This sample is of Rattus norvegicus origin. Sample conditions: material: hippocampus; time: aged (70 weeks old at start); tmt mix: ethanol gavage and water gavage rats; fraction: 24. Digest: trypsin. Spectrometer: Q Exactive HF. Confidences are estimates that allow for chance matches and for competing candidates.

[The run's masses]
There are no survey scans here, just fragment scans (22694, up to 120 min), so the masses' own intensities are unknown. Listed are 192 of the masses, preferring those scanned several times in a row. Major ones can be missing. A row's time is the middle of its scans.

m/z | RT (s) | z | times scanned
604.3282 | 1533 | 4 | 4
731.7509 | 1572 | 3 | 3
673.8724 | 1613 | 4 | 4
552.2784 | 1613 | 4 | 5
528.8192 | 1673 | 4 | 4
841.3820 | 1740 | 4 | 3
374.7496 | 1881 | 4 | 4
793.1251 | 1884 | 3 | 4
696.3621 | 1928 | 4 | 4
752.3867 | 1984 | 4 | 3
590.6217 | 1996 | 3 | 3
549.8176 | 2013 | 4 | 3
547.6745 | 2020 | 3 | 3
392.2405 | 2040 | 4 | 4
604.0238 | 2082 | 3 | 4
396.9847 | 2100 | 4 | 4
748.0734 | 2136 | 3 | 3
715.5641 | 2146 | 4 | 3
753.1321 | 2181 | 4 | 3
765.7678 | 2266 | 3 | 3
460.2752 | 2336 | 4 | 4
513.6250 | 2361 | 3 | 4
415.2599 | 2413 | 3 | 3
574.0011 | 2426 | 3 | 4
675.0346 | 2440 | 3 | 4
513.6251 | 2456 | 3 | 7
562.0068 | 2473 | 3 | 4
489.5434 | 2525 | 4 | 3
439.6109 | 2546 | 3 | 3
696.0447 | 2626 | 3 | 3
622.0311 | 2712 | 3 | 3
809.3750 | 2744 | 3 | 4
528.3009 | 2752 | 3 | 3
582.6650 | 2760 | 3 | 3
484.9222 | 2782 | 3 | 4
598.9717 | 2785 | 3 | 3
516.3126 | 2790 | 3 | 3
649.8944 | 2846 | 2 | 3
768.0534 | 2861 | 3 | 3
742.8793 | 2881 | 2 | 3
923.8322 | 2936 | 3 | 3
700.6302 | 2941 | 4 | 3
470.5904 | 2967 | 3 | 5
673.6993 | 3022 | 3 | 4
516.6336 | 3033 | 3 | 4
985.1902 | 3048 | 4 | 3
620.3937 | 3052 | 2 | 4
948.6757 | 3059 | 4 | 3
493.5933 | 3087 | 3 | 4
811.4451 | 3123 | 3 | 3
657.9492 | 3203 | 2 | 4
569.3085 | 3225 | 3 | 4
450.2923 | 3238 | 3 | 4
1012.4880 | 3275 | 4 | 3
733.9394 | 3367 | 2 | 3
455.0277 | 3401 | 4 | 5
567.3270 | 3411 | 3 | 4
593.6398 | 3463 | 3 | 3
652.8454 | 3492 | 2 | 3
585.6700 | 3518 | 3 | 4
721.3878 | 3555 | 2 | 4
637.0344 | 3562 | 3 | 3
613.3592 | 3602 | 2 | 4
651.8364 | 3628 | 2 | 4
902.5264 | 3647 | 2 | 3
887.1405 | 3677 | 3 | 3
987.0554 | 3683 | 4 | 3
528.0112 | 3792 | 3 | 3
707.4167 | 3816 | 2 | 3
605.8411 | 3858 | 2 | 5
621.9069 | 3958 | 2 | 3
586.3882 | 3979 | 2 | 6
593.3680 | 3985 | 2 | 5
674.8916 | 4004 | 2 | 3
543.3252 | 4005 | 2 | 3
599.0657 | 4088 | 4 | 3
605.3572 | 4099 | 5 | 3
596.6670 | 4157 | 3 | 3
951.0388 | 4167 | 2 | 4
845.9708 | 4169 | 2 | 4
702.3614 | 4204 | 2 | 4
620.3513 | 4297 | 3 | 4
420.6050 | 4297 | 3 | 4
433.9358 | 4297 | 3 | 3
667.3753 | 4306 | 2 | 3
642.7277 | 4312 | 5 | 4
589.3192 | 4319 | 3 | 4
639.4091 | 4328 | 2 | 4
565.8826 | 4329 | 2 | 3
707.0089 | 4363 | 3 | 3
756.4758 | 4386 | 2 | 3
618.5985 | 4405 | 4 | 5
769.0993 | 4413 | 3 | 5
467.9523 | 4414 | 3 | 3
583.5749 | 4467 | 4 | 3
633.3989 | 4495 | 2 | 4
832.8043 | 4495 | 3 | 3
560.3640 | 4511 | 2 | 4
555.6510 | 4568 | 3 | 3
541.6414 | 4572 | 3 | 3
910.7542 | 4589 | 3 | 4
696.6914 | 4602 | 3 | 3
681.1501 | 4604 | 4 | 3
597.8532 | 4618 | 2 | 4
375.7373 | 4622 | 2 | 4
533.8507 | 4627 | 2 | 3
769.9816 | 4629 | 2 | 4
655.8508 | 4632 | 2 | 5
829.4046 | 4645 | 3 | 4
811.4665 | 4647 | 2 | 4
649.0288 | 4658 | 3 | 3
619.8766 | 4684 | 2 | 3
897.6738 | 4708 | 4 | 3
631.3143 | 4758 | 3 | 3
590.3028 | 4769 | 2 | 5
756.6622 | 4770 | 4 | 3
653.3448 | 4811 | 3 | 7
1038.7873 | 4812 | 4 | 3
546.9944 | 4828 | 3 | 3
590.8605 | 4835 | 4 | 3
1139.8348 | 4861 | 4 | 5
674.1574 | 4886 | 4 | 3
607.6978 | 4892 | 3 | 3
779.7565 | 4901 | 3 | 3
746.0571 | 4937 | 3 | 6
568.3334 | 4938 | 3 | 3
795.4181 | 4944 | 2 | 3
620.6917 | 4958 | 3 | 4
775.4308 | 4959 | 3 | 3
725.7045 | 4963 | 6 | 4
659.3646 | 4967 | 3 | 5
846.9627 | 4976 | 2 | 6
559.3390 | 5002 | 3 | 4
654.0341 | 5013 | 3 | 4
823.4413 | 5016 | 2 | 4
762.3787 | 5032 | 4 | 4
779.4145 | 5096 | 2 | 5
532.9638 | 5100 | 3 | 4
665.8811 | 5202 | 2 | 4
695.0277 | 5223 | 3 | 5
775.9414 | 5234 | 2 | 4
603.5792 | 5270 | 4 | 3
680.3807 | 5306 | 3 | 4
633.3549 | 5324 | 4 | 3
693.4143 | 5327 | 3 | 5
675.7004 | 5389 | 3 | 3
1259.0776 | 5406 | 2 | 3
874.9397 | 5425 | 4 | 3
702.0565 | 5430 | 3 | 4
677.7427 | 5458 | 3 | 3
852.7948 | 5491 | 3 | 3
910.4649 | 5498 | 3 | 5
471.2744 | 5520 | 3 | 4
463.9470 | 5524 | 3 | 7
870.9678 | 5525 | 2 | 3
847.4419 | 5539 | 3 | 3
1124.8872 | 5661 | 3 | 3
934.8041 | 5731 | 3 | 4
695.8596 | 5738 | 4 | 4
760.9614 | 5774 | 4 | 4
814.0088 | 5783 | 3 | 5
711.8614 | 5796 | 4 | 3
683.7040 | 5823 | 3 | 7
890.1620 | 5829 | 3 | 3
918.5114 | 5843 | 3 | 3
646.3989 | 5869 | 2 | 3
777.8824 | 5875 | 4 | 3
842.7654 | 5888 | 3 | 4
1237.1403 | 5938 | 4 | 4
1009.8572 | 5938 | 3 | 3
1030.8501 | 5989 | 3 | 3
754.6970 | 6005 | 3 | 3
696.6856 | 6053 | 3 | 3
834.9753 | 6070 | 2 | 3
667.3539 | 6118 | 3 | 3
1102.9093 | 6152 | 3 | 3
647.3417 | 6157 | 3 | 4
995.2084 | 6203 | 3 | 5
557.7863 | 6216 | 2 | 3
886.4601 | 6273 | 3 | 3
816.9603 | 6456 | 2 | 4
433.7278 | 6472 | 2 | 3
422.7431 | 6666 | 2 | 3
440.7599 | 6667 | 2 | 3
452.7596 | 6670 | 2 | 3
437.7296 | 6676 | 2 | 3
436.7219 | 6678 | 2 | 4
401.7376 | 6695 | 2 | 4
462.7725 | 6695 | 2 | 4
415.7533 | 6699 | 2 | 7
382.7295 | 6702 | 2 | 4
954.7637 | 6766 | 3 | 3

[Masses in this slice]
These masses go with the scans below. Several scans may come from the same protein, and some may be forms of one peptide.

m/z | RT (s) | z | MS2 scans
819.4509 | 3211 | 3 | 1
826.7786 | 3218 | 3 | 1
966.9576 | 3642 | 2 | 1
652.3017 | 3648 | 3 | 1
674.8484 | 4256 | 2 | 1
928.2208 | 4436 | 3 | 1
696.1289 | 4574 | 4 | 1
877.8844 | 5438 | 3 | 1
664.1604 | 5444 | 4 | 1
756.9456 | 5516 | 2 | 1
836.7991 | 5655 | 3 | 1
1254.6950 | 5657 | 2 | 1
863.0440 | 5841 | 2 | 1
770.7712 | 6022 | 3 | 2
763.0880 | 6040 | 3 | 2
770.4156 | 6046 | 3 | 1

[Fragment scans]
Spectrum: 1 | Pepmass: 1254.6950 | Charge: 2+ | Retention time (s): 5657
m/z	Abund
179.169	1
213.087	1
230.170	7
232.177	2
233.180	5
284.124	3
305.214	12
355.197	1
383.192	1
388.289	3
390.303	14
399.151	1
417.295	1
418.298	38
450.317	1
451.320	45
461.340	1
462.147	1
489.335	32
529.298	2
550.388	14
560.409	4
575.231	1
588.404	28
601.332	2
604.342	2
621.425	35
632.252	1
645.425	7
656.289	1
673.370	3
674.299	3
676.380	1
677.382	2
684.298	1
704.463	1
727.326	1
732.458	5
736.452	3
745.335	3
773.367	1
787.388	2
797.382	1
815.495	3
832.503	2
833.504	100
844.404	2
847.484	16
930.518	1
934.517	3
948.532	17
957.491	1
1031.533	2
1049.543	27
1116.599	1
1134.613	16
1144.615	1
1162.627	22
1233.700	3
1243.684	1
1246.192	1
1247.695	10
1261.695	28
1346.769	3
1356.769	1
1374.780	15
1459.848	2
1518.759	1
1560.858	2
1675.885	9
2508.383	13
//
Fragment matches: [(451.320, "y1 +K[+304.2071]"), (550.388, "y2 +V"), (621.425, "y3 +A"), (736.452, "y4 +D"), (833.504, "y5 +P"), (948.532, "y6 +D"), (1134.613, "y7 +W"), (1247.695, "y8 +I"), (1346.769, "y9 +V"), (1459.848, "y10 +L"), (418.298, "b1 +[+304.2071]-I"), (489.335, "b2 +A"), (588.404, "b3 +V"), (645.425, "b4 +G"), (732.458, "b5 +S"), (847.484, "b6 +D"), (934.517, "b7 +S"), (1049.543, "b8 +D"), (1162.627, "b9 +L"), (1261.695, "b10 +V"), (1374.780, "b11 +I"), (1560.858, "b12 +W"), (1675.885, "b13 +D"), (815.495, "y5-18"), (930.518, "y6-18"), (1116.599, "y7-18"), (1031.533, "b8-18"), (1144.615, "b9-18"), (1243.684, "b10-18"), (1356.769, "b11-18"), (390.303, "a1"), (461.340, "a2"), (560.409, "a3"), (704.463, "a5"), (1233.700, "a10"), (1246.192, "parent-17^2+"), (2508.383, "parent"), (213.087, "int(DP)"), (284.124, "int(PDA)"), (383.192, "int(PDAV)"), (399.151, "int(DPDA)"), (305.214, "cleaved tag")]
Proposed sequence: [+304.2071]-IAVGSDSDLVIWDPDAVK[+304.2071] [secure, 99%]
Protein: Dihydropyrimidinase-related protein 3 (Dpysl3, Q62952)

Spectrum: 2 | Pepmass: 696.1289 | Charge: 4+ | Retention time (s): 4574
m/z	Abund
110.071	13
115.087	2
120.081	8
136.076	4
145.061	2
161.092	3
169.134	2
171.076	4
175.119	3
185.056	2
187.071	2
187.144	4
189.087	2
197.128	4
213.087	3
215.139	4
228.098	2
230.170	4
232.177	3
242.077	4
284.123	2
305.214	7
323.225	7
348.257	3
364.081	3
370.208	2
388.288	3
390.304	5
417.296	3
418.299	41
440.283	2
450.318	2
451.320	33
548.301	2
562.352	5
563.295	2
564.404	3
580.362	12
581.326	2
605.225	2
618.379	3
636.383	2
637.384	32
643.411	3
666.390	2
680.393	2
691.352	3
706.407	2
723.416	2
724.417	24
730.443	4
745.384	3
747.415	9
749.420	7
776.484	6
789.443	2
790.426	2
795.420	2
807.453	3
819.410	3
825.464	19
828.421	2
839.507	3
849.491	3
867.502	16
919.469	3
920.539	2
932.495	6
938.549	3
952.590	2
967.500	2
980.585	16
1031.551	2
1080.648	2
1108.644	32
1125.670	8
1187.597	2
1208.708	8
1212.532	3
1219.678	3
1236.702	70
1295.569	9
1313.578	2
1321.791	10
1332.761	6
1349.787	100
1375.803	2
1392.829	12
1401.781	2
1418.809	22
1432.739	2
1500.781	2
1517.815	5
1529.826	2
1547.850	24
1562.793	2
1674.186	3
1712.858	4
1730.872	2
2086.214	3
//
Fragment matches: [(451.320, "y1 +K[+304.2071]"), (580.362, "y2 +E"), (637.384, "y3 +G"), (724.417, "y4 +S"), (825.464, "y5 +T"), (938.549, "y6 +L"), (418.299, "b1 +[+304.2071]-I"), (643.411, "b3 +PQ"), (730.443, "b4 +S"), (867.502, "b5 +H"), (980.585, "b6 +I"), (1108.644, "b7 +Q"), (1236.702, "b8 +Q"), (1349.787, "b9 +I"), (1500.781, "b10 +C[+47.9847]"), (1730.872, "b12 +ET"), (562.352, "y2-18"), (706.407, "y4-18"), (807.453, "y5-18"), (920.539, "y6-18"), (828.421, "y12-18^2+"), (849.491, "b5-18"), (1219.678, "b8-17"), (1332.761, "b9-17"), (666.390, "b9-18^2+"), (1712.858, "b12-18"), (390.304, "a1"), (839.507, "a5"), (952.590, "a6"), (1080.648, "a7"), (1208.708, "a8"), (1321.791, "a9"), (145.061, "int(SG)"), (161.092, "int(TS-28)"), (171.076, "int(TS-18)"), (187.071, "int(GE)"), (187.144, "int(TI-28)"), (189.087, "int(TS)"), (197.128, "int(TI-18)"), (215.139, "int(TI)"), (370.208, "int(IQQ)"), (563.295, "int(PQSHI)"), (691.352, "int(PQSHIQ)"), (110.071, "H immonium"), (305.214, "cleaved tag")]
Proposed sequence: [+304.2071]-IPQSHIQQIC[+47.9847]ETILTSGEK[+304.2071] [probable, 90%]
Protein: Glutathione S-transferase LANCL1 (Lancl1, Q9QX69)

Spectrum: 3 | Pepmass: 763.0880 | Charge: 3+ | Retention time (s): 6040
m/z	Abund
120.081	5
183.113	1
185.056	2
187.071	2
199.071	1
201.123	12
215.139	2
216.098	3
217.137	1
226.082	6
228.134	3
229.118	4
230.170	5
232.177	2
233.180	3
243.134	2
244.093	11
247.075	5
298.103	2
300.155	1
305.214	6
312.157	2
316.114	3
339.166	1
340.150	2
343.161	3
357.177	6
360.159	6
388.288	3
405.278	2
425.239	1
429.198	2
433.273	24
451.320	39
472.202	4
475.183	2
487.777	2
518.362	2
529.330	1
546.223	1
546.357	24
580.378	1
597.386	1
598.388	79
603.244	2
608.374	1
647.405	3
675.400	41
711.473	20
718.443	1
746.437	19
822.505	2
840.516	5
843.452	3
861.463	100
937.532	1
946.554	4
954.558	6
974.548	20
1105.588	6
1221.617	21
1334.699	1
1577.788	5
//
Fragment matches: [(451.320, "y1 +K[+304.2071]"), (598.388, "y2 +F"), (711.473, "y3 +I"), (840.516, "y4 +E"), (954.558, "y5 +N"), (433.273, "b1 +[+304.2071]-Q"), (546.357, "b2 +L"), (675.400, "b3 +E"), (746.437, "b4 +A"), (861.463, "b5 +D"), (974.548, "b6 +I"), (1105.588, "b7 +M"), (580.378, "y2-18"), (822.505, "y4-18"), (937.532, "y5-17"), (529.330, "b2-17"), (843.452, "b5-18"), (405.278, "a1"), (518.362, "a2"), (647.405, "a3"), (718.443, "a4"), (946.554, "a6"), (187.071, "int(AD)"), (201.123, "int(DI-28)"), (215.139, "int(LE-28)"), (216.098, "int(NE-28)"), (226.082, "int(NE-18)"), (228.134, "int(IN)"), (229.118, "int(DI)"), (243.134, "int(LE)"), (244.093, "int(NE)"), (247.075, "int(MD)"), (298.103, "int(EAD-18)"), (300.155, "int(ADI)"), (316.114, "int(EAD)"), (339.166, "int(INE-18)"), (343.161, "int(DIN)"), (357.177, "int(INE)"), (360.159, "int(DIM)"), (429.198, "int(LEAD)"), (472.202, "int(DINE)"), (475.183, "int(DIMD)"), (120.081, "F immonium"), (305.214, "cleaved tag")]
Proposed sequence: [+304.2071]-QLEADIMDINEIFK[+304.2071] [secure, 99%]
Protein: Syntaxin-7 (Stx7, O70257)

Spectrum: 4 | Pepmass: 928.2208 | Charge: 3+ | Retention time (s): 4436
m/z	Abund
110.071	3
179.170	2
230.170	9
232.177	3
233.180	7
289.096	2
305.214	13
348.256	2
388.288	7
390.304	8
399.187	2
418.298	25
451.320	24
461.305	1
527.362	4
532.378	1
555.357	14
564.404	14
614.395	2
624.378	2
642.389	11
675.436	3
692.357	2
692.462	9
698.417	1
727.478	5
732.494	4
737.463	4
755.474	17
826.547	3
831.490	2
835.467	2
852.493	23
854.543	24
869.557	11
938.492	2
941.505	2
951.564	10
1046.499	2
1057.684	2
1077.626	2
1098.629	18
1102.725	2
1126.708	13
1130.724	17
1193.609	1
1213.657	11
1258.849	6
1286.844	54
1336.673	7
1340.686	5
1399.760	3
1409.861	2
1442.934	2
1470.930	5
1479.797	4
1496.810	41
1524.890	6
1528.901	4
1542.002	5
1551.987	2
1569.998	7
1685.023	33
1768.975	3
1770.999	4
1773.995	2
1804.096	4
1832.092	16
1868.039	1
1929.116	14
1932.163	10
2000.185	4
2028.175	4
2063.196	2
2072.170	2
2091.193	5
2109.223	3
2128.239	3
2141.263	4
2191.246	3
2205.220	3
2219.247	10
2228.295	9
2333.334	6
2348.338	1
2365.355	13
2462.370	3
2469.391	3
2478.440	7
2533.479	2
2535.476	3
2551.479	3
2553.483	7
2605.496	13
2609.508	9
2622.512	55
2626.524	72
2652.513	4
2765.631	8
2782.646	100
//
Fragment matches: [(451.320, "y1 +K[+304.2071]"), (564.404, "y2 +L"), (692.462, "y3 +Q"), (852.493, "y4 +C[+57.0215]"), (951.564, "y5 +V"), (1098.629, "y6 +F"), (1213.657, "y7 +D"), (1399.760, "y9 +SV"), (1496.810, "y10 +P"), (1929.116, "y11 +K[+304.2071]"), (2028.175, "y12 +V"), (2141.263, "y13 +L"), (2228.295, "y14 +S"), (2365.355, "y15 +H"), (418.298, "b1 +[+304.2071]-L"), (555.357, "b2 +H"), (642.389, "b3 +S"), (755.474, "b4 +L"), (854.543, "b5 +V"), (1286.844, "b6 +K[+304.2071]"), (1470.930, "b8 +PS"), (1569.998, "b9 +V"), (1685.023, "b10 +D"), (1832.092, "b11 +F"), (2091.193, "b13 +VC[+57.0215]"), (2219.247, "b14 +Q"), (675.436, "y3-17"), (835.467, "y4-17"), (1479.797, "y10-17"), (2348.338, "y15-17"), (624.378, "b3-18"), (737.463, "b4-18"), (1551.987, "b9-18"), (390.304, "a1"), (527.362, "a2"), (614.395, "a3"), (727.478, "a4"), (826.547, "a5"), (1258.849, "a6"), (1442.934, "a8"), (1542.002, "a9"), (1804.096, "a11"), (2063.196, "a13"), (2191.246, "a14"), (2782.646, "parent"), (289.096, "int(C[+57.0215]Q)"), (399.187, "int(PSVD)"), (532.378, "int(VK[+304.2071])"), (732.494, "int(SLVK[+304.2071])"), (110.071, "H immonium"), (305.214, "cleaved tag")]
Proposed sequence: [+304.2071]-LHSLVK[+304.2071]PSVDFVC[+57.0215]QLK[+304.2071] [secure, 99%]
Protein: Glutathione S-transferase LANCL1 (Lancl1, Q9QX69)

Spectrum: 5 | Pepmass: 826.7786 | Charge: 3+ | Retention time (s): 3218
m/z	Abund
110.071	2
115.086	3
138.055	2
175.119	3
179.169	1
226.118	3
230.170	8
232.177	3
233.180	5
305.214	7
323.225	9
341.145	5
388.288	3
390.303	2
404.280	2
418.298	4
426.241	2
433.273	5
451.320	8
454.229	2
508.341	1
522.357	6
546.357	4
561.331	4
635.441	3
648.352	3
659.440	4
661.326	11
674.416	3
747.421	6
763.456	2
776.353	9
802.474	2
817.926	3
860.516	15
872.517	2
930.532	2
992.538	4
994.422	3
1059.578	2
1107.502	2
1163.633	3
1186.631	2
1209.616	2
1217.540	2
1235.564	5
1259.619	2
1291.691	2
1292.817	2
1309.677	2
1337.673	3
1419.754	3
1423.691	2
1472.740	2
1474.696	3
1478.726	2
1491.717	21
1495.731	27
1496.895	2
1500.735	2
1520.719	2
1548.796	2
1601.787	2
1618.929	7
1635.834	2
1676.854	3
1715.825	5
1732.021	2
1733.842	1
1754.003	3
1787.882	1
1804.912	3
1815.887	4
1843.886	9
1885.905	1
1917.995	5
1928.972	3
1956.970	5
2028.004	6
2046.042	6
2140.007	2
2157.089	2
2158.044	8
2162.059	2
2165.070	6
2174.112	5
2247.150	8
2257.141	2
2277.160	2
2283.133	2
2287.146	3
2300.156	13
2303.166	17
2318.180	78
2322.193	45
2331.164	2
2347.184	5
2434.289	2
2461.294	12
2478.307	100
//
Fragment matches: -
Proposed sequence: no confident match

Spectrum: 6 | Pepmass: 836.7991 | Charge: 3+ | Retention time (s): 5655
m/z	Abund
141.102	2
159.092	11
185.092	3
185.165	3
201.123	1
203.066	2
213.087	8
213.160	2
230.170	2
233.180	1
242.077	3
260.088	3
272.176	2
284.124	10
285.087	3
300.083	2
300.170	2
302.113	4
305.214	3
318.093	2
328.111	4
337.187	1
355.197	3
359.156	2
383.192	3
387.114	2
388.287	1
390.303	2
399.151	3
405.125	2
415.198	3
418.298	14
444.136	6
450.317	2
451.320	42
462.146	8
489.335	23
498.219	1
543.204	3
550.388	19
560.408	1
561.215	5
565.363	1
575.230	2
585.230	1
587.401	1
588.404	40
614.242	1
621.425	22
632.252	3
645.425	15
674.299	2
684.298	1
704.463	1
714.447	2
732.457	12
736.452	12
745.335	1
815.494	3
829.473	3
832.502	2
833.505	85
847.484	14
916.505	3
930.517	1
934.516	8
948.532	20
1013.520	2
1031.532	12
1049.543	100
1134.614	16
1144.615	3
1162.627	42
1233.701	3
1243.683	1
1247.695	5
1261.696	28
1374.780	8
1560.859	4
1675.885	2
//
Same neutral mass as scan 1, in a different charge state and at about the same time. Recurring here: that scan's y1, y2, y3, y4, y5, y6, y7 and y8.
Fragment matches: [(451.320, "y1 +K[+304.2071]"), (550.388, "y2 +V"), (621.425, "y3 +A"), (736.452, "y4 +D"), (833.505, "y5 +P"), (948.532, "y6 +D"), (1134.614, "y7 +W"), (1247.695, "y8 +I"), (418.298, "b1 +[+304.2071]-I"), (489.335, "b2 +A"), (588.404, "b3 +V"), (645.425, "b4 +G"), (732.457, "b5 +S"), (847.484, "b6 +D"), (934.516, "b7 +S"), (1049.543, "b8 +D"), (1162.627, "b9 +L"), (1261.696, "b10 +V"), (1374.780, "b11 +I"), (1560.859, "b12 +W"), (1675.885, "b13 +D"), (815.494, "y5-18"), (930.517, "y6-18"), (714.447, "b5-18"), (829.473, "b6-18"), (916.505, "b7-18"), (1031.532, "b8-18"), (1144.615, "b9-18"), (1243.683, "b10-18"), (390.303, "a1"), (560.408, "a3"), (704.463, "a5"), (1233.701, "a10"), (185.092, "int(DP-28)"), (185.165, "int(LV-28)"), (203.066, "int(SD)"), (213.087, "int(DP)"), (213.160, "int(LV)"), (242.077, "int(GSD-18)"), (260.088, "int(GSD)"), (272.176, "int(IW-28)"), (284.124, "int(PDA)"), (300.083, "int(DSD-18)"), (300.170, "int(IW)"), (302.113, "int(WD)"), (318.093, "int(DSD)"), (328.111, "int(DPD)"), (359.156, "int(VGSD)"), (383.192, "int(PDAV)"), (399.151, "int(DPDA)"), (405.125, "int(SDSD)"), (415.198, "int(IWD)"), (159.092, "W immonium"), (305.214, "cleaved tag")]
Proposed sequence: [+304.2071]-IAVGSDSDLVIWDPDAVK[+304.2071] [secure, 99%]
Protein: Dihydropyrimidinase-related protein 3 (Dpysl3, Q62952)

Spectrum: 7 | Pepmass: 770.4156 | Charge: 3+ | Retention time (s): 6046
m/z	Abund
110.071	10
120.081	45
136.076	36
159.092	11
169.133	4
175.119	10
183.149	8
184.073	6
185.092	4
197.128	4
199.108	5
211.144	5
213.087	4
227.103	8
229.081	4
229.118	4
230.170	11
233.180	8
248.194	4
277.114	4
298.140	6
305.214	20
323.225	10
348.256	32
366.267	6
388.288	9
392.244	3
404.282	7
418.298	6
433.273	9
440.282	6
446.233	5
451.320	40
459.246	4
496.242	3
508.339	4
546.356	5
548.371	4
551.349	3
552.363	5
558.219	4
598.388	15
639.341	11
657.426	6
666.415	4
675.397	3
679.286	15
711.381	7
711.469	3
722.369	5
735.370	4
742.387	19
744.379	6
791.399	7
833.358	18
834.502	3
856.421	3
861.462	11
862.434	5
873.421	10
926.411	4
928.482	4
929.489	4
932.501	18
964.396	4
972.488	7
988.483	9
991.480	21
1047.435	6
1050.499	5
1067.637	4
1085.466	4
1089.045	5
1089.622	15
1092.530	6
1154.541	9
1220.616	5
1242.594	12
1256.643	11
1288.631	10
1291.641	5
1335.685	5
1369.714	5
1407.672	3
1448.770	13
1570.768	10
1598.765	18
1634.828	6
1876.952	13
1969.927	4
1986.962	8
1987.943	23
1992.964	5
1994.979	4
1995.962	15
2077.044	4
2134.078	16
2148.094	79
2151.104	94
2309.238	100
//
Relative to scan 3, this peptide measures about 21.98 Da heavier. Shared peaks include scan 3's b1, b2, b3, b5, y1, y2 and y3.
Fragment matches: [(451.320, "y1 +K[+304.2071]"), (598.388, "y2 +F"), (711.469, "y3 +I"), (1067.637, "y6 +INE"), (1335.685, "y8 +MD[+21.9819]"), (1448.770, "y9 +I"), (1634.828, "y11 +AD"), (1876.952, "y13 +LE"), (433.273, "b1 +[+304.2071]-Q"), (546.356, "b2 +L"), (675.397, "b3 +E"), (861.462, "b5 +AD"), (1242.594, "b8 +IMD[+21.9819]"), (1598.765, "b11 +INE"), (1570.768, "a11"), (2309.238, "parent"), (120.081, "F immonium"), (305.214, "cleaved tag")]
Proposed sequence: [+304.2071]-QLEADIMDINEIFK[+304.2071] with a sodium ion in place of a proton (+21.982 Da); the site is not settled [probable, 90%]
Protein: Syntaxin-7 (Stx7, O70257)

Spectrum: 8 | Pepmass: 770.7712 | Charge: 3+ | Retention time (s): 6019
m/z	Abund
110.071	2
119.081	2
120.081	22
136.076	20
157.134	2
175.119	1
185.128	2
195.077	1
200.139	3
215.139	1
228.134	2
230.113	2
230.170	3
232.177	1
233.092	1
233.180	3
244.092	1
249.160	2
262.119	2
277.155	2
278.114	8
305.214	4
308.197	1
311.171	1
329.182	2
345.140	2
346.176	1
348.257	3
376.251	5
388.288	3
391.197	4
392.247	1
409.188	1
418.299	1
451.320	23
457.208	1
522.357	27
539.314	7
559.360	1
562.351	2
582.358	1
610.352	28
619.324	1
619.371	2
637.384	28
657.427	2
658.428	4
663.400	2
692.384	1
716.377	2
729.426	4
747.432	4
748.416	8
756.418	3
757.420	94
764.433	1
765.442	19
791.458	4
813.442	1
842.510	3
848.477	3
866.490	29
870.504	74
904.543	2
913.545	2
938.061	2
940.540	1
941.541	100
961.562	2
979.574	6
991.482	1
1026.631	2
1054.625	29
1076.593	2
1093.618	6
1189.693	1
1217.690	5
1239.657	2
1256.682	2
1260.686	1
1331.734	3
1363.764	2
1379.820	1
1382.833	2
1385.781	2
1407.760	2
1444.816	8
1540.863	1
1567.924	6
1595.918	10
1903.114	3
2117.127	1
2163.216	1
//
Fragment matches: [(451.320, "y1 +K[+304.2071]"), (522.357, "y2 +A"), (637.384, "y3 +D"), (765.442, "y4 +Q"), (866.490, "y5 +T"), (979.574, "y6 +L"), (1093.618, "y7 +N"), (1256.682, "y8 +Y"), (376.251, "b1 +[+304.2071]-A"), (539.314, "b2 +Y"), (610.352, "b3 +A"), (757.420, "b4 +F"), (870.504, "b5 +L"), (941.541, "b6 +A"), (1054.625, "b7 +L"), (1217.690, "b8 +Y"), (1331.734, "b9 +N"), (1444.816, "b10 +L"), (619.371, "y3-18"), (747.432, "y4-18"), (748.416, "y4-17"), (848.477, "y5-18"), (961.562, "y6-18"), (1076.593, "y7-17"), (1239.657, "y8-17"), (348.257, "a1"), (582.358, "a3"), (729.426, "a4"), (842.510, "a5"), (913.545, "a6"), (1026.631, "a7"), (1189.693, "a8"), (157.134, "int(LA-28)"), (185.128, "int(LA)"), (200.139, "int(NL-28)"), (215.139, "int(LT)"), (228.134, "int(NL)"), (230.113, "int(TQ)"), (244.092, "int(QD)"), (249.160, "int(LY-28)"), (277.155, "int(LY)"), (278.114, "int(YN)"), (311.171, "int(NLT-18)"), (329.182, "int(NLT)"), (345.140, "int(TQD)"), (391.197, "int(LYN)"), (120.081, "F immonium"), (136.076, "Y immonium"), (305.214, "cleaved tag")]
Proposed sequence: [+304.2071]-AYAFLALYNLTQDAK[+304.2071] [secure, 99%]
Protein: Glutathione S-transferase LANCL1 (Lancl1, Q9QX69)

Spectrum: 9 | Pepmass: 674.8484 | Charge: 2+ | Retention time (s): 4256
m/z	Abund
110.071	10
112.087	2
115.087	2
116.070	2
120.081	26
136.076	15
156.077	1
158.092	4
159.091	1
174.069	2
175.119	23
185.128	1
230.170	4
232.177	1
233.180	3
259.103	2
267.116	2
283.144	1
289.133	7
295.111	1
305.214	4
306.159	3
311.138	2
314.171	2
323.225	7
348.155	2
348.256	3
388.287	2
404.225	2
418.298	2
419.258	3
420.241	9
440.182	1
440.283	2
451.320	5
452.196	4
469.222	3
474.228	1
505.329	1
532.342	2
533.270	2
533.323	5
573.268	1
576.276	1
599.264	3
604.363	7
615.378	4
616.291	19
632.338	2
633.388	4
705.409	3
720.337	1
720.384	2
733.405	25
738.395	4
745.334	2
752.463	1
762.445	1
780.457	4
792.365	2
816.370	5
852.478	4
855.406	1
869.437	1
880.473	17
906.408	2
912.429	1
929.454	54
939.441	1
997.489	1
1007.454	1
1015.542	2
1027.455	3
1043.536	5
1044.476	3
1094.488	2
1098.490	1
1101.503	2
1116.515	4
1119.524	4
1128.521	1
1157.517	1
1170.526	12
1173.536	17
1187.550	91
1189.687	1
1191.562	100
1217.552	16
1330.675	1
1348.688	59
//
Fragment matches: [(175.119, "y1 +R"), (306.159, "y2 +M"), (469.222, "y3 +Y"), (616.291, "y4 +F"), (745.334, "y5 +E"), (816.370, "y6 +A"), (929.454, "y7 +L"), (420.241, "b1 +[+304.2071]-D"), (533.323, "b2 +L"), (604.363, "b3 +A"), (733.405, "b4 +E"), (880.473, "b5 +F"), (1043.536, "b6 +Y"), (158.092, "y1-17"), (289.133, "y2-17"), (452.196, "y3-17"), (599.264, "y4-17"), (912.429, "y7-17"), (505.329, "a2"), (705.409, "a4"), (852.478, "a5"), (1015.542, "a6"), (1348.688, "parent"), (314.171, "int(LAE)"), (348.155, "int(AEF)"), (440.182, "int(EFY)"), (112.087, "R-17 immonium"), (120.081, "F immonium"), (136.076, "Y immonium"), (305.214, "cleaved tag")]
Proposed sequence: [+304.2071]-DLAEFYMR [secure, 99%]
Protein: Trafficking protein particle complex subunit 10 (Trappc10, F1MAQ4)

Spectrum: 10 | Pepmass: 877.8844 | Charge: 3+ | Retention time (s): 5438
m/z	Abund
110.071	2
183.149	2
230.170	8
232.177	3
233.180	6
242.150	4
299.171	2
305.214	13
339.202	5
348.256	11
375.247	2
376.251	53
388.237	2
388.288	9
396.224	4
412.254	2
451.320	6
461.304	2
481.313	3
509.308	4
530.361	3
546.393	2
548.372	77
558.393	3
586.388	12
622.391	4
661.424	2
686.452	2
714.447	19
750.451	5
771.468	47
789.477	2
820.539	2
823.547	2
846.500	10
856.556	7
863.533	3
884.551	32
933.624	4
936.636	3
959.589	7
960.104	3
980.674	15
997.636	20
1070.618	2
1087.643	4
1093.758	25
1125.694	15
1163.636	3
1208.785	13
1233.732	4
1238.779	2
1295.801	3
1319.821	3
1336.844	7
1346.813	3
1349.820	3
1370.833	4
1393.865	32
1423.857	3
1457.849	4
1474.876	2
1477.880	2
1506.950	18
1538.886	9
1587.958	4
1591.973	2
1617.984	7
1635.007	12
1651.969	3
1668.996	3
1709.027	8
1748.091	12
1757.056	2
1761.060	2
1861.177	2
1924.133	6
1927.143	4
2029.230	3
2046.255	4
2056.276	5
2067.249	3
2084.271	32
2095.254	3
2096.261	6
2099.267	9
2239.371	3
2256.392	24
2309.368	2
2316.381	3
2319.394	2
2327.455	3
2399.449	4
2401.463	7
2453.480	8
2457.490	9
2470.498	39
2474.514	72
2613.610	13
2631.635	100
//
Fragment matches: [(451.320, "y1 +K[+304.2071]"), (548.372, "y2 +P"), (980.674, "y3 +K[+304.2071]"), (1093.758, "y4 +L"), (1208.785, "y5 +D"), (1336.844, "y6 +Q"), (1393.865, "y7 +G"), (1506.950, "y8 +L"), (1635.007, "y9 +Q"), (1748.091, "y10 +L"), (1861.177, "y11 +I"), (2046.255, "y13 +QG"), (2256.392, "y15 +PL"), (376.251, "b1 +[+304.2071]-A"), (586.388, "b3 +PL"), (714.447, "b4 +Q"), (771.468, "b5 +G"), (884.551, "b6 +I"), (997.636, "b7 +L"), (1125.694, "b8 +Q"), (1238.779, "b9 +L"), (1295.801, "b10 +G"), (1423.857, "b11 +Q"), (1538.886, "b12 +D"), (1651.969, "b13 +L"), (2084.271, "b14 +K[+304.2071]"), (530.361, "y2-18"), (1319.821, "y6-17"), (1617.984, "y9-17"), (2029.230, "y13-17"), (2239.371, "y15-17"), (2067.249, "b14-17"), (348.256, "a1"), (558.393, "a3"), (686.452, "a4"), (856.556, "a6"), (2056.276, "a14"), (2631.635, "parent"), (242.150, "int(LQ)"), (299.171, "int(LQG)"), (339.202, "int(PLQ)"), (396.224, "int(PLQG)"), (412.254, "int(LQGI)"), (509.308, "int(PLQGI)"), (546.393, "int(LK[+304.2071])"), (622.391, "int(PLQGIL)"), (661.424, "int(DLK[+304.2071])"), (789.477, "int(QDLK[+304.2071])"), (305.214, "cleaved tag")]
Proposed sequence: [+304.2071]-APLQGILQLGQDLK[+304.2071]PK[+304.2071] [secure, 99%]
Protein: Huntingtin-interacting protein 1-related protein (Hip1r, Q99PW9)

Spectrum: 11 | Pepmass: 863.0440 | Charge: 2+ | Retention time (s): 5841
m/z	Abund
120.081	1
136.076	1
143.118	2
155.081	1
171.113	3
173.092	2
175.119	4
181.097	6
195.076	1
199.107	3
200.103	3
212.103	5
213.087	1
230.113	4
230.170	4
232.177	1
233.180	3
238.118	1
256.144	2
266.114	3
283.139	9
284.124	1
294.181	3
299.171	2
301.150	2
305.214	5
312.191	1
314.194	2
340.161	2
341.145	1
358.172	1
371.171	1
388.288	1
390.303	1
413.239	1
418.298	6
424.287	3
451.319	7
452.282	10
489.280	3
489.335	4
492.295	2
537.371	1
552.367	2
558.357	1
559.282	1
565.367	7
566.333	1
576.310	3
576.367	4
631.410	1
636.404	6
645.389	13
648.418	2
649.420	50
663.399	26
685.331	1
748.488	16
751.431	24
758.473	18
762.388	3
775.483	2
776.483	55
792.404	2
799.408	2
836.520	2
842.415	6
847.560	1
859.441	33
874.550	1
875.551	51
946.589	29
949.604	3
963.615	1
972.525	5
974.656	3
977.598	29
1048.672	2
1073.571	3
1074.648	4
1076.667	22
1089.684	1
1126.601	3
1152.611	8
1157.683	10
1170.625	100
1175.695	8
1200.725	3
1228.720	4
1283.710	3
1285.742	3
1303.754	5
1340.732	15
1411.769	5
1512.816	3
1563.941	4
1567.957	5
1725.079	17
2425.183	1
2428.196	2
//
Fragment matches: [(451.319, "y1 +K[+304.2071]"), (552.367, "y2 +T"), (649.420, "y3 +P"), (748.488, "y4 +V"), (974.656, "y6 +LL"), (1089.684, "y7 +D"), (452.282, "b1 +[+304.2071]-F"), (565.367, "b2 +L"), (636.404, "b3 +A"), (751.431, "b4 +D"), (977.598, "b6 +LL"), (1076.667, "b7 +V"), (631.410, "y3-18"), (424.287, "a1"), (537.371, "a2"), (949.604, "a6"), (1048.672, "a7"), (1725.079, "parent"), (413.239, "int(LADL)"), (120.081, "F immonium"), (305.214, "cleaved tag")]
Proposed sequence: [+304.2071]-FLADLLVPTK[+304.2071] [secure, 99%]
Protein: Glutathione S-transferase LANCL1 (Lancl1, Q9QX69)

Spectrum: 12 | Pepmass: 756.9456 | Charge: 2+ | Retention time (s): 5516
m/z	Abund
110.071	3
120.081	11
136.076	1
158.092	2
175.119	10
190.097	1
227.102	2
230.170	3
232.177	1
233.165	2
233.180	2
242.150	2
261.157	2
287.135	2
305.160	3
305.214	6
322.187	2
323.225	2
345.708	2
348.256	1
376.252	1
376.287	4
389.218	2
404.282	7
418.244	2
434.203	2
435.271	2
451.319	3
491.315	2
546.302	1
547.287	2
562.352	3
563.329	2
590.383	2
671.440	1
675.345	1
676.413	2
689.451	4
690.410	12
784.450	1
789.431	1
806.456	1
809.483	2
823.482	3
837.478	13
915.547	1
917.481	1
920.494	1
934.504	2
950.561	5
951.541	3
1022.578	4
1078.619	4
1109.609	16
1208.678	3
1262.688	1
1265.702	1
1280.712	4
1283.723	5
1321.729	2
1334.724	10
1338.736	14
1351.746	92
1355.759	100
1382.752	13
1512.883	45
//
Fragment matches: [(175.119, "y1 +R"), (322.187, "y2 +F"), (435.271, "y3 +L"), (563.329, "y4 +Q"), (676.413, "y5 +L"), (823.482, "y6 +F"), (951.541, "y7 +Q"), (1022.578, "y8 +A"), (1109.609, "y9 +S"), (404.282, "b1 +[+304.2071]-V"), (491.315, "b2 +S"), (562.352, "b3 +A"), (690.410, "b4 +Q"), (837.478, "b5 +F"), (950.561, "b6 +L"), (1078.619, "b7 +Q"), (158.092, "y1-17"), (305.160, "y2-17"), (418.244, "y3-17"), (546.302, "y4-17"), (806.456, "y6-17"), (376.287, "a1"), (809.483, "a5"), (1512.883, "parent"), (287.135, "int(SAQ)"), (389.218, "int(QFL)"), (434.203, "int(SAQF)"), (120.081, "F immonium"), (305.214, "cleaved tag")]
Proposed sequence: [+304.2071]-VSAQFLQLFR [secure, 99%]
Protein: Methionine--tRNA ligase, mitochondrial (Mars2, D4A9V7)

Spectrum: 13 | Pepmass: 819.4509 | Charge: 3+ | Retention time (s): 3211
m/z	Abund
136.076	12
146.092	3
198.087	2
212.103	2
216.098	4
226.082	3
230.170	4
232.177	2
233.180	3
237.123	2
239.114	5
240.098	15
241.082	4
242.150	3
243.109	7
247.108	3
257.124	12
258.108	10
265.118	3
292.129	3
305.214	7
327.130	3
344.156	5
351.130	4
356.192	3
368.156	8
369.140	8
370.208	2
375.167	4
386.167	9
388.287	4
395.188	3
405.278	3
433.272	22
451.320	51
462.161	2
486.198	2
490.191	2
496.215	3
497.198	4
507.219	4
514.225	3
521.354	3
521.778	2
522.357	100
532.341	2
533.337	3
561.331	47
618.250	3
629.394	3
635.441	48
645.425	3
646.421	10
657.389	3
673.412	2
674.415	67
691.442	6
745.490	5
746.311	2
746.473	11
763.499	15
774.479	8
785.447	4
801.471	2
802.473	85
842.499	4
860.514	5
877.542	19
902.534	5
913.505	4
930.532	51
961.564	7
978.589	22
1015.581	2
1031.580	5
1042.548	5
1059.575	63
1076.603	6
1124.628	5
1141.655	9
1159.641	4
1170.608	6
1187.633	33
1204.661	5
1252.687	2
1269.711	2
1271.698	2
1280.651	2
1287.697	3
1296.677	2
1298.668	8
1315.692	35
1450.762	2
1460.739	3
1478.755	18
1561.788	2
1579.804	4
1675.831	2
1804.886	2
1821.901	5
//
Fragment matches: [(451.320, "y1 +K[+304.2071]"), (522.357, "y2 +A"), (635.441, "y3 +L"), (763.499, "y4 +Q"), (877.542, "y5 +N"), (978.589, "y6 +T"), (1141.655, "y7 +Y"), (1269.711, "y8 +Q"), (433.272, "b1 +[+304.2071]-Q"), (561.331, "b2 +Q"), (674.415, "b3 +L"), (802.473, "b4 +Q"), (930.532, "b5 +Q"), (1059.575, "b6 +E"), (1187.633, "b7 +Q"), (1315.692, "b8 +Q"), (1478.755, "b9 +Y"), (1579.804, "b10 +T"), (1821.901, "b12 +NQ"), (745.490, "y4-18"), (746.473, "y4-17"), (860.514, "y5-17"), (961.564, "y6-17"), (1124.628, "y7-17"), (1252.687, "y8-17"), (657.389, "b3-17"), (785.447, "b4-17"), (913.505, "b5-17"), (1042.548, "b6-17"), (1170.608, "b7-17"), (1298.668, "b8-17"), (1460.739, "b9-18"), (1561.788, "b10-18"), (1675.831, "b11-18"), (1804.886, "b12-17"), (405.278, "a1"), (533.337, "a2"), (646.421, "a3"), (774.479, "a4"), (902.534, "a5"), (1031.580, "a6"), (1159.641, "a7"), (1287.697, "a8"), (1450.762, "a9"), (198.087, "int(TN-18)"), (216.098, "int(TN)"), (237.123, "int(YT-28)"), (240.098, "int(QE-18)"), (242.150, "int(QL)"), (243.109, "int(NQ)"), (247.108, "int(YT-18)"), (257.124, "int(QQ)"), (258.108, "int(QE)"), (265.118, "int(YT)"), (292.129, "int(QY)"), (344.156, "int(TNQ)"), (356.192, "int(NQL)"), (368.156, "int(QQE-18)"), (370.208, "int(QLQ)"), (386.167, "int(QQE)"), (507.219, "int(QYTN)"), (514.225, "int(QQEQ)"), (136.076, "Y immonium"), (305.214, "cleaved tag")]
Proposed sequence: [+304.2071]-QQLQQEQQYTNQLAK[+304.2071] [secure, 99%]
Protein: Syntaxin-7 (Stx7, O70257)

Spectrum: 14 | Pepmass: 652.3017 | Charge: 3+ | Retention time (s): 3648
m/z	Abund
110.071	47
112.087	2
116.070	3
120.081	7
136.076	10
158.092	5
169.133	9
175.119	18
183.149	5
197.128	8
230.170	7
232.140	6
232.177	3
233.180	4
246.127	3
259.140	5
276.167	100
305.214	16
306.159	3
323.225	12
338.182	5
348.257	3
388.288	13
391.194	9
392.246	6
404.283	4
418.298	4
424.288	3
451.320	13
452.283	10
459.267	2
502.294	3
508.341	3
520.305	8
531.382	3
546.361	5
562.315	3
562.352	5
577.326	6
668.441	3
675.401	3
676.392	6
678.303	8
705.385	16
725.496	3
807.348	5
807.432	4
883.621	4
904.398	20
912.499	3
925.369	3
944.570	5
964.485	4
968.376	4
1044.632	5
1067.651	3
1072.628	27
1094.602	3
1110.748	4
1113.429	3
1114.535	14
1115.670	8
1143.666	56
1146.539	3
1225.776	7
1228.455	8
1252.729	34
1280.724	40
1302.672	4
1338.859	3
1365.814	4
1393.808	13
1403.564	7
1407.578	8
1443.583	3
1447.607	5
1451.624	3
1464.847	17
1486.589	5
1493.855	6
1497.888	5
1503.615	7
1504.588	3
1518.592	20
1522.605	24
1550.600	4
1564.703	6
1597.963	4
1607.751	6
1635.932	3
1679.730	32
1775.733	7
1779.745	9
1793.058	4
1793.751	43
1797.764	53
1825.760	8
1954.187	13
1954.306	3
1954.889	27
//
Fragment matches: [(175.119, "y1 +R"), (276.167, "y2 +T"), (391.194, "y3 +D"), (1503.615, "y13"), (452.283, "b1 +[+304.2071]-F"), (807.432, "b5"), (1564.703, "b11"), (1679.730, "b12 +D"), (158.092, "y1-17"), (259.140, "y2-17"), (968.376, "y8-17"), (1486.589, "y13-17"), (424.288, "a1"), (1954.889, "parent"), (112.087, "R-17 immonium"), (120.081, "F immonium"), (136.076, "Y immonium"), (305.214, "cleaved tag")]
Proposed sequence: [+304.2071]-FPSGNYPSC[+57.0215]LDDTR with a sodium ion in place of a proton (+21.982 Da) (unlocalised) [uncertain, 40%]
Protein: Glutathione S-transferase LANCL1 (Lancl1, Q9QX69), if the peptide is right

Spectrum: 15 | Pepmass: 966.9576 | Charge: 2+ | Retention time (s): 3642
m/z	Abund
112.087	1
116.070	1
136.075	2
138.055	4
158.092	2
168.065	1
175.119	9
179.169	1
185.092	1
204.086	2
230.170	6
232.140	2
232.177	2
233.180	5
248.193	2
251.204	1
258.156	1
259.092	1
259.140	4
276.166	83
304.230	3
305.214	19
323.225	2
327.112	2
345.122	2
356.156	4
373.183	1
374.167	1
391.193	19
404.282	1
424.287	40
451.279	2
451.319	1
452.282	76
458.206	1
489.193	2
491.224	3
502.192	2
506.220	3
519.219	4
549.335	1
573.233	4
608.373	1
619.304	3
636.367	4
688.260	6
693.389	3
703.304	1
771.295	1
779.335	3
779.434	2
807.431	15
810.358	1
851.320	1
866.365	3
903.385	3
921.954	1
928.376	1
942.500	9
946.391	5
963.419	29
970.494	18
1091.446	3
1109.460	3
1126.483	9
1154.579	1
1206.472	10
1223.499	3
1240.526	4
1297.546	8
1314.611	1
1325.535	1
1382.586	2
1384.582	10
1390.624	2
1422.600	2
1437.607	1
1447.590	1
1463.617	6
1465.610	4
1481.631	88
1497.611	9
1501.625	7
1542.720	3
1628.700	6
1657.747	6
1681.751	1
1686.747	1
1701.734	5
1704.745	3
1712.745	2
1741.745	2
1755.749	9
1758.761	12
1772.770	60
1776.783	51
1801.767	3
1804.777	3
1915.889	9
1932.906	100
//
Fragment matches: [(175.119, "y1 +R"), (276.166, "y2 +T"), (391.193, "y3 +D"), (506.220, "y4 +D"), (619.304, "y5 +L"), (779.335, "y6 +C[+57.0215]"), (866.365, "y7 +S"), (963.419, "y8 +P"), (1126.483, "y9 +Y"), (1240.526, "y10 +N"), (1297.546, "y11 +G"), (1384.582, "y12 +S"), (1481.631, "y13 +P"), (452.282, "b1 +[+304.2071]-F"), (549.335, "b2 +P"), (636.367, "b3 +S"), (693.389, "b4 +G"), (807.431, "b5 +N"), (970.494, "b6 +Y"), (1154.579, "b8 +PS"), (1314.611, "b9 +C[+57.0215]"), (1542.720, "b11 +LD"), (1657.747, "b12 +D"), (158.092, "y1-17"), (258.156, "y2-18"), (259.140, "y2-17"), (373.183, "y3-18"), (374.167, "y3-17"), (489.193, "y4-17"), (946.391, "y8-17"), (1109.460, "y9-17"), (1223.499, "y10-17"), (1463.617, "y13-18"), (424.287, "a1"), (608.373, "a3"), (779.434, "a5"), (942.500, "a6"), (1932.906, "parent"), (185.092, "int(PS)"), (327.112, "int(PSC[+57.0215]-18)"), (345.122, "int(PSC[+57.0215])"), (356.156, "int(PSGN)"), (458.206, "int(PSC[+57.0215]L)"), (519.219, "int(PSGNY)"), (573.233, "int(PSC[+57.0215]LD)"), (688.260, "int(PSC[+57.0215]LDD)"), (112.087, "R-17 immonium"), (136.075, "Y immonium"), (305.214, "cleaved tag")]
Proposed sequence: [+304.2071]-FPSGNYPSC[+57.0215]LDDTR [secure, 99%]
Protein: Glutathione S-transferase LANCL1 (Lancl1, Q9QX69)

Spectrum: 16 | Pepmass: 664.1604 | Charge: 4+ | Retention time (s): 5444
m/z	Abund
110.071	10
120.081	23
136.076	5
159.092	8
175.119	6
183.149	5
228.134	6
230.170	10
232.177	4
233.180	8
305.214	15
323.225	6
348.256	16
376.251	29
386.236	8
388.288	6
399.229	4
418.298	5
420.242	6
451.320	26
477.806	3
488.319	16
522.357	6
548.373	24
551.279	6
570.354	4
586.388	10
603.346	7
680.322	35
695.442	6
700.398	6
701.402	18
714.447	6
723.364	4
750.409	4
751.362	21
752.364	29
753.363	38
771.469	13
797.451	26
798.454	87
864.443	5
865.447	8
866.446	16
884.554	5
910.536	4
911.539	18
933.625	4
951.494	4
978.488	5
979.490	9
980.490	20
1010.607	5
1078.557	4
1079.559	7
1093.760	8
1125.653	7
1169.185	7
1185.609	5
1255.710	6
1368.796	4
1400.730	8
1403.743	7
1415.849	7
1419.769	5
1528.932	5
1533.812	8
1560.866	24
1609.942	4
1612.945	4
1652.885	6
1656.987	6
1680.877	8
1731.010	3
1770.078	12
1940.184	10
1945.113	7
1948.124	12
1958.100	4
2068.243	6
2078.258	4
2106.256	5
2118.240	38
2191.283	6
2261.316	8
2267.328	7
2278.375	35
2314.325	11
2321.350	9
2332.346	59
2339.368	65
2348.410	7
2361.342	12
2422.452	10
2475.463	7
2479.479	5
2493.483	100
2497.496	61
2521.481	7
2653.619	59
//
Against scan 10, the neutral mass is about 21.98 Da heavier. The peaks in common include that scan's b1, b3, b4, b5, b6, y1, y2 and y4. Moved by the same mass: that scan's b12 to 1560.866, b14 to 2106.256, y7 to 1415.849, y8 to 1528.932, y9 to 1656.987.
Fragment matches: [(451.320, "y1 +K[+304.2071]"), (548.373, "y2 +P"), (1093.760, "y4 +LK[+304.2071]"), (1415.849, "y7 +GQD[+21.9819]"), (1528.932, "y8 +L"), (1656.987, "y9 +Q"), (1770.078, "y10 +L"), (1940.184, "y12 +GI"), (2068.243, "y13 +Q"), (2278.375, "y15 +PL"), (376.251, "b1 +[+304.2071]-A"), (586.388, "b3 +PL"), (714.447, "b4 +Q"), (771.469, "b5 +G"), (884.554, "b6 +I"), (1560.866, "b12"), (2106.256, "b14 +LK[+304.2071]"), (348.256, "a1"), (2078.258, "a14"), (2653.619, "parent"), (305.214, "cleaved tag")]
Proposed sequence: [+304.2071]-APLQGILQLGQDLK[+304.2071]PK[+304.2071] + a sodium ion in place of a proton (+21.982 Da) (site open) [probable, 90%]
Protein: Huntingtin-interacting protein 1-related protein (Hip1r, Q99PW9)

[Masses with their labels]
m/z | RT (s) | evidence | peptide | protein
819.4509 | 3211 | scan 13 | [+304.2071]-QQLQQEQQYTNQLAK[+304.2071] | Stx7
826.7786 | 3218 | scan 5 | unassigned | -
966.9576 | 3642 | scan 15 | [+304.2071]-FPSGNYPSC[+57.0215]LDDTR | Lancl1
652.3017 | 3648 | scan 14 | [+304.2071]-FPSGNYPSC[+57.0215]LDDTR and a sodium ion in place of a proton (+21.982 Da), position not fixed by the fragments (only a guess) | Lancl1, if the peptide is right
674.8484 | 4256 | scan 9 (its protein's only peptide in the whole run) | [+304.2071]-DLAEFYMR | Trappc10 (rests on one peptide)
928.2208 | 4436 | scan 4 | [+304.2071]-LHSLVK[+304.2071]PSVDFVC[+57.0215]QLK[+304.2071] | Lancl1
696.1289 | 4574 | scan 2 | [+304.2071]-IPQSHIQQIC[+47.9847]ETILTSGEK[+304.2071] | Lancl1
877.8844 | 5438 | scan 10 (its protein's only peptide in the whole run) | [+304.2071]-APLQGILQLGQDLK[+304.2071]PK[+304.2071] | Hip1r (rests on one peptide)
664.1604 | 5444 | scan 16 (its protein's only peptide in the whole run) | [+304.2071]-APLQGILQLGQDLK[+304.2071]PK[+304.2071], carrying a sodium ion in place of a proton (+21.982 Da) at an undetermined site | Hip1r (rests on one peptide)
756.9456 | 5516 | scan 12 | [+304.2071]-VSAQFLQLFR | Mars2
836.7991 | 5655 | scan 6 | [+304.2071]-IAVGSDSDLVIWDPDAVK[+304.2071] | Dpysl3
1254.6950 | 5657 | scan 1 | [+304.2071]-IAVGSDSDLVIWDPDAVK[+304.2071] | Dpysl3
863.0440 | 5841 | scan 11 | [+304.2071]-FLADLLVPTK[+304.2071] | Lancl1
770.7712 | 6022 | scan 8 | [+304.2071]-AYAFLALYNLTQDAK[+304.2071] | Lancl1
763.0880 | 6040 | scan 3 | [+304.2071]-QLEADIMDINEIFK[+304.2071] | Stx7
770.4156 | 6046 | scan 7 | [+304.2071]-QLEADIMDINEIFK[+304.2071] + a sodium ion in place of a proton (+21.982 Da) (site open) | Stx7

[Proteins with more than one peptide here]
- Scans 2, 4, 8, 11 and 15: 5 peptides of Glutathione S-transferase LANCL1 (Lancl1, Q9QX69). These scans cover residues 174-192, 240-269, 329-343 and 382-391 of its 399 residues. Scan 14 may belong here too.
- Scans 3, 7 and 13: 2 peptides of Syntaxin-7 (Stx7, O70257). These scans cover residues 50-64 and 177-190 of its 261 residues.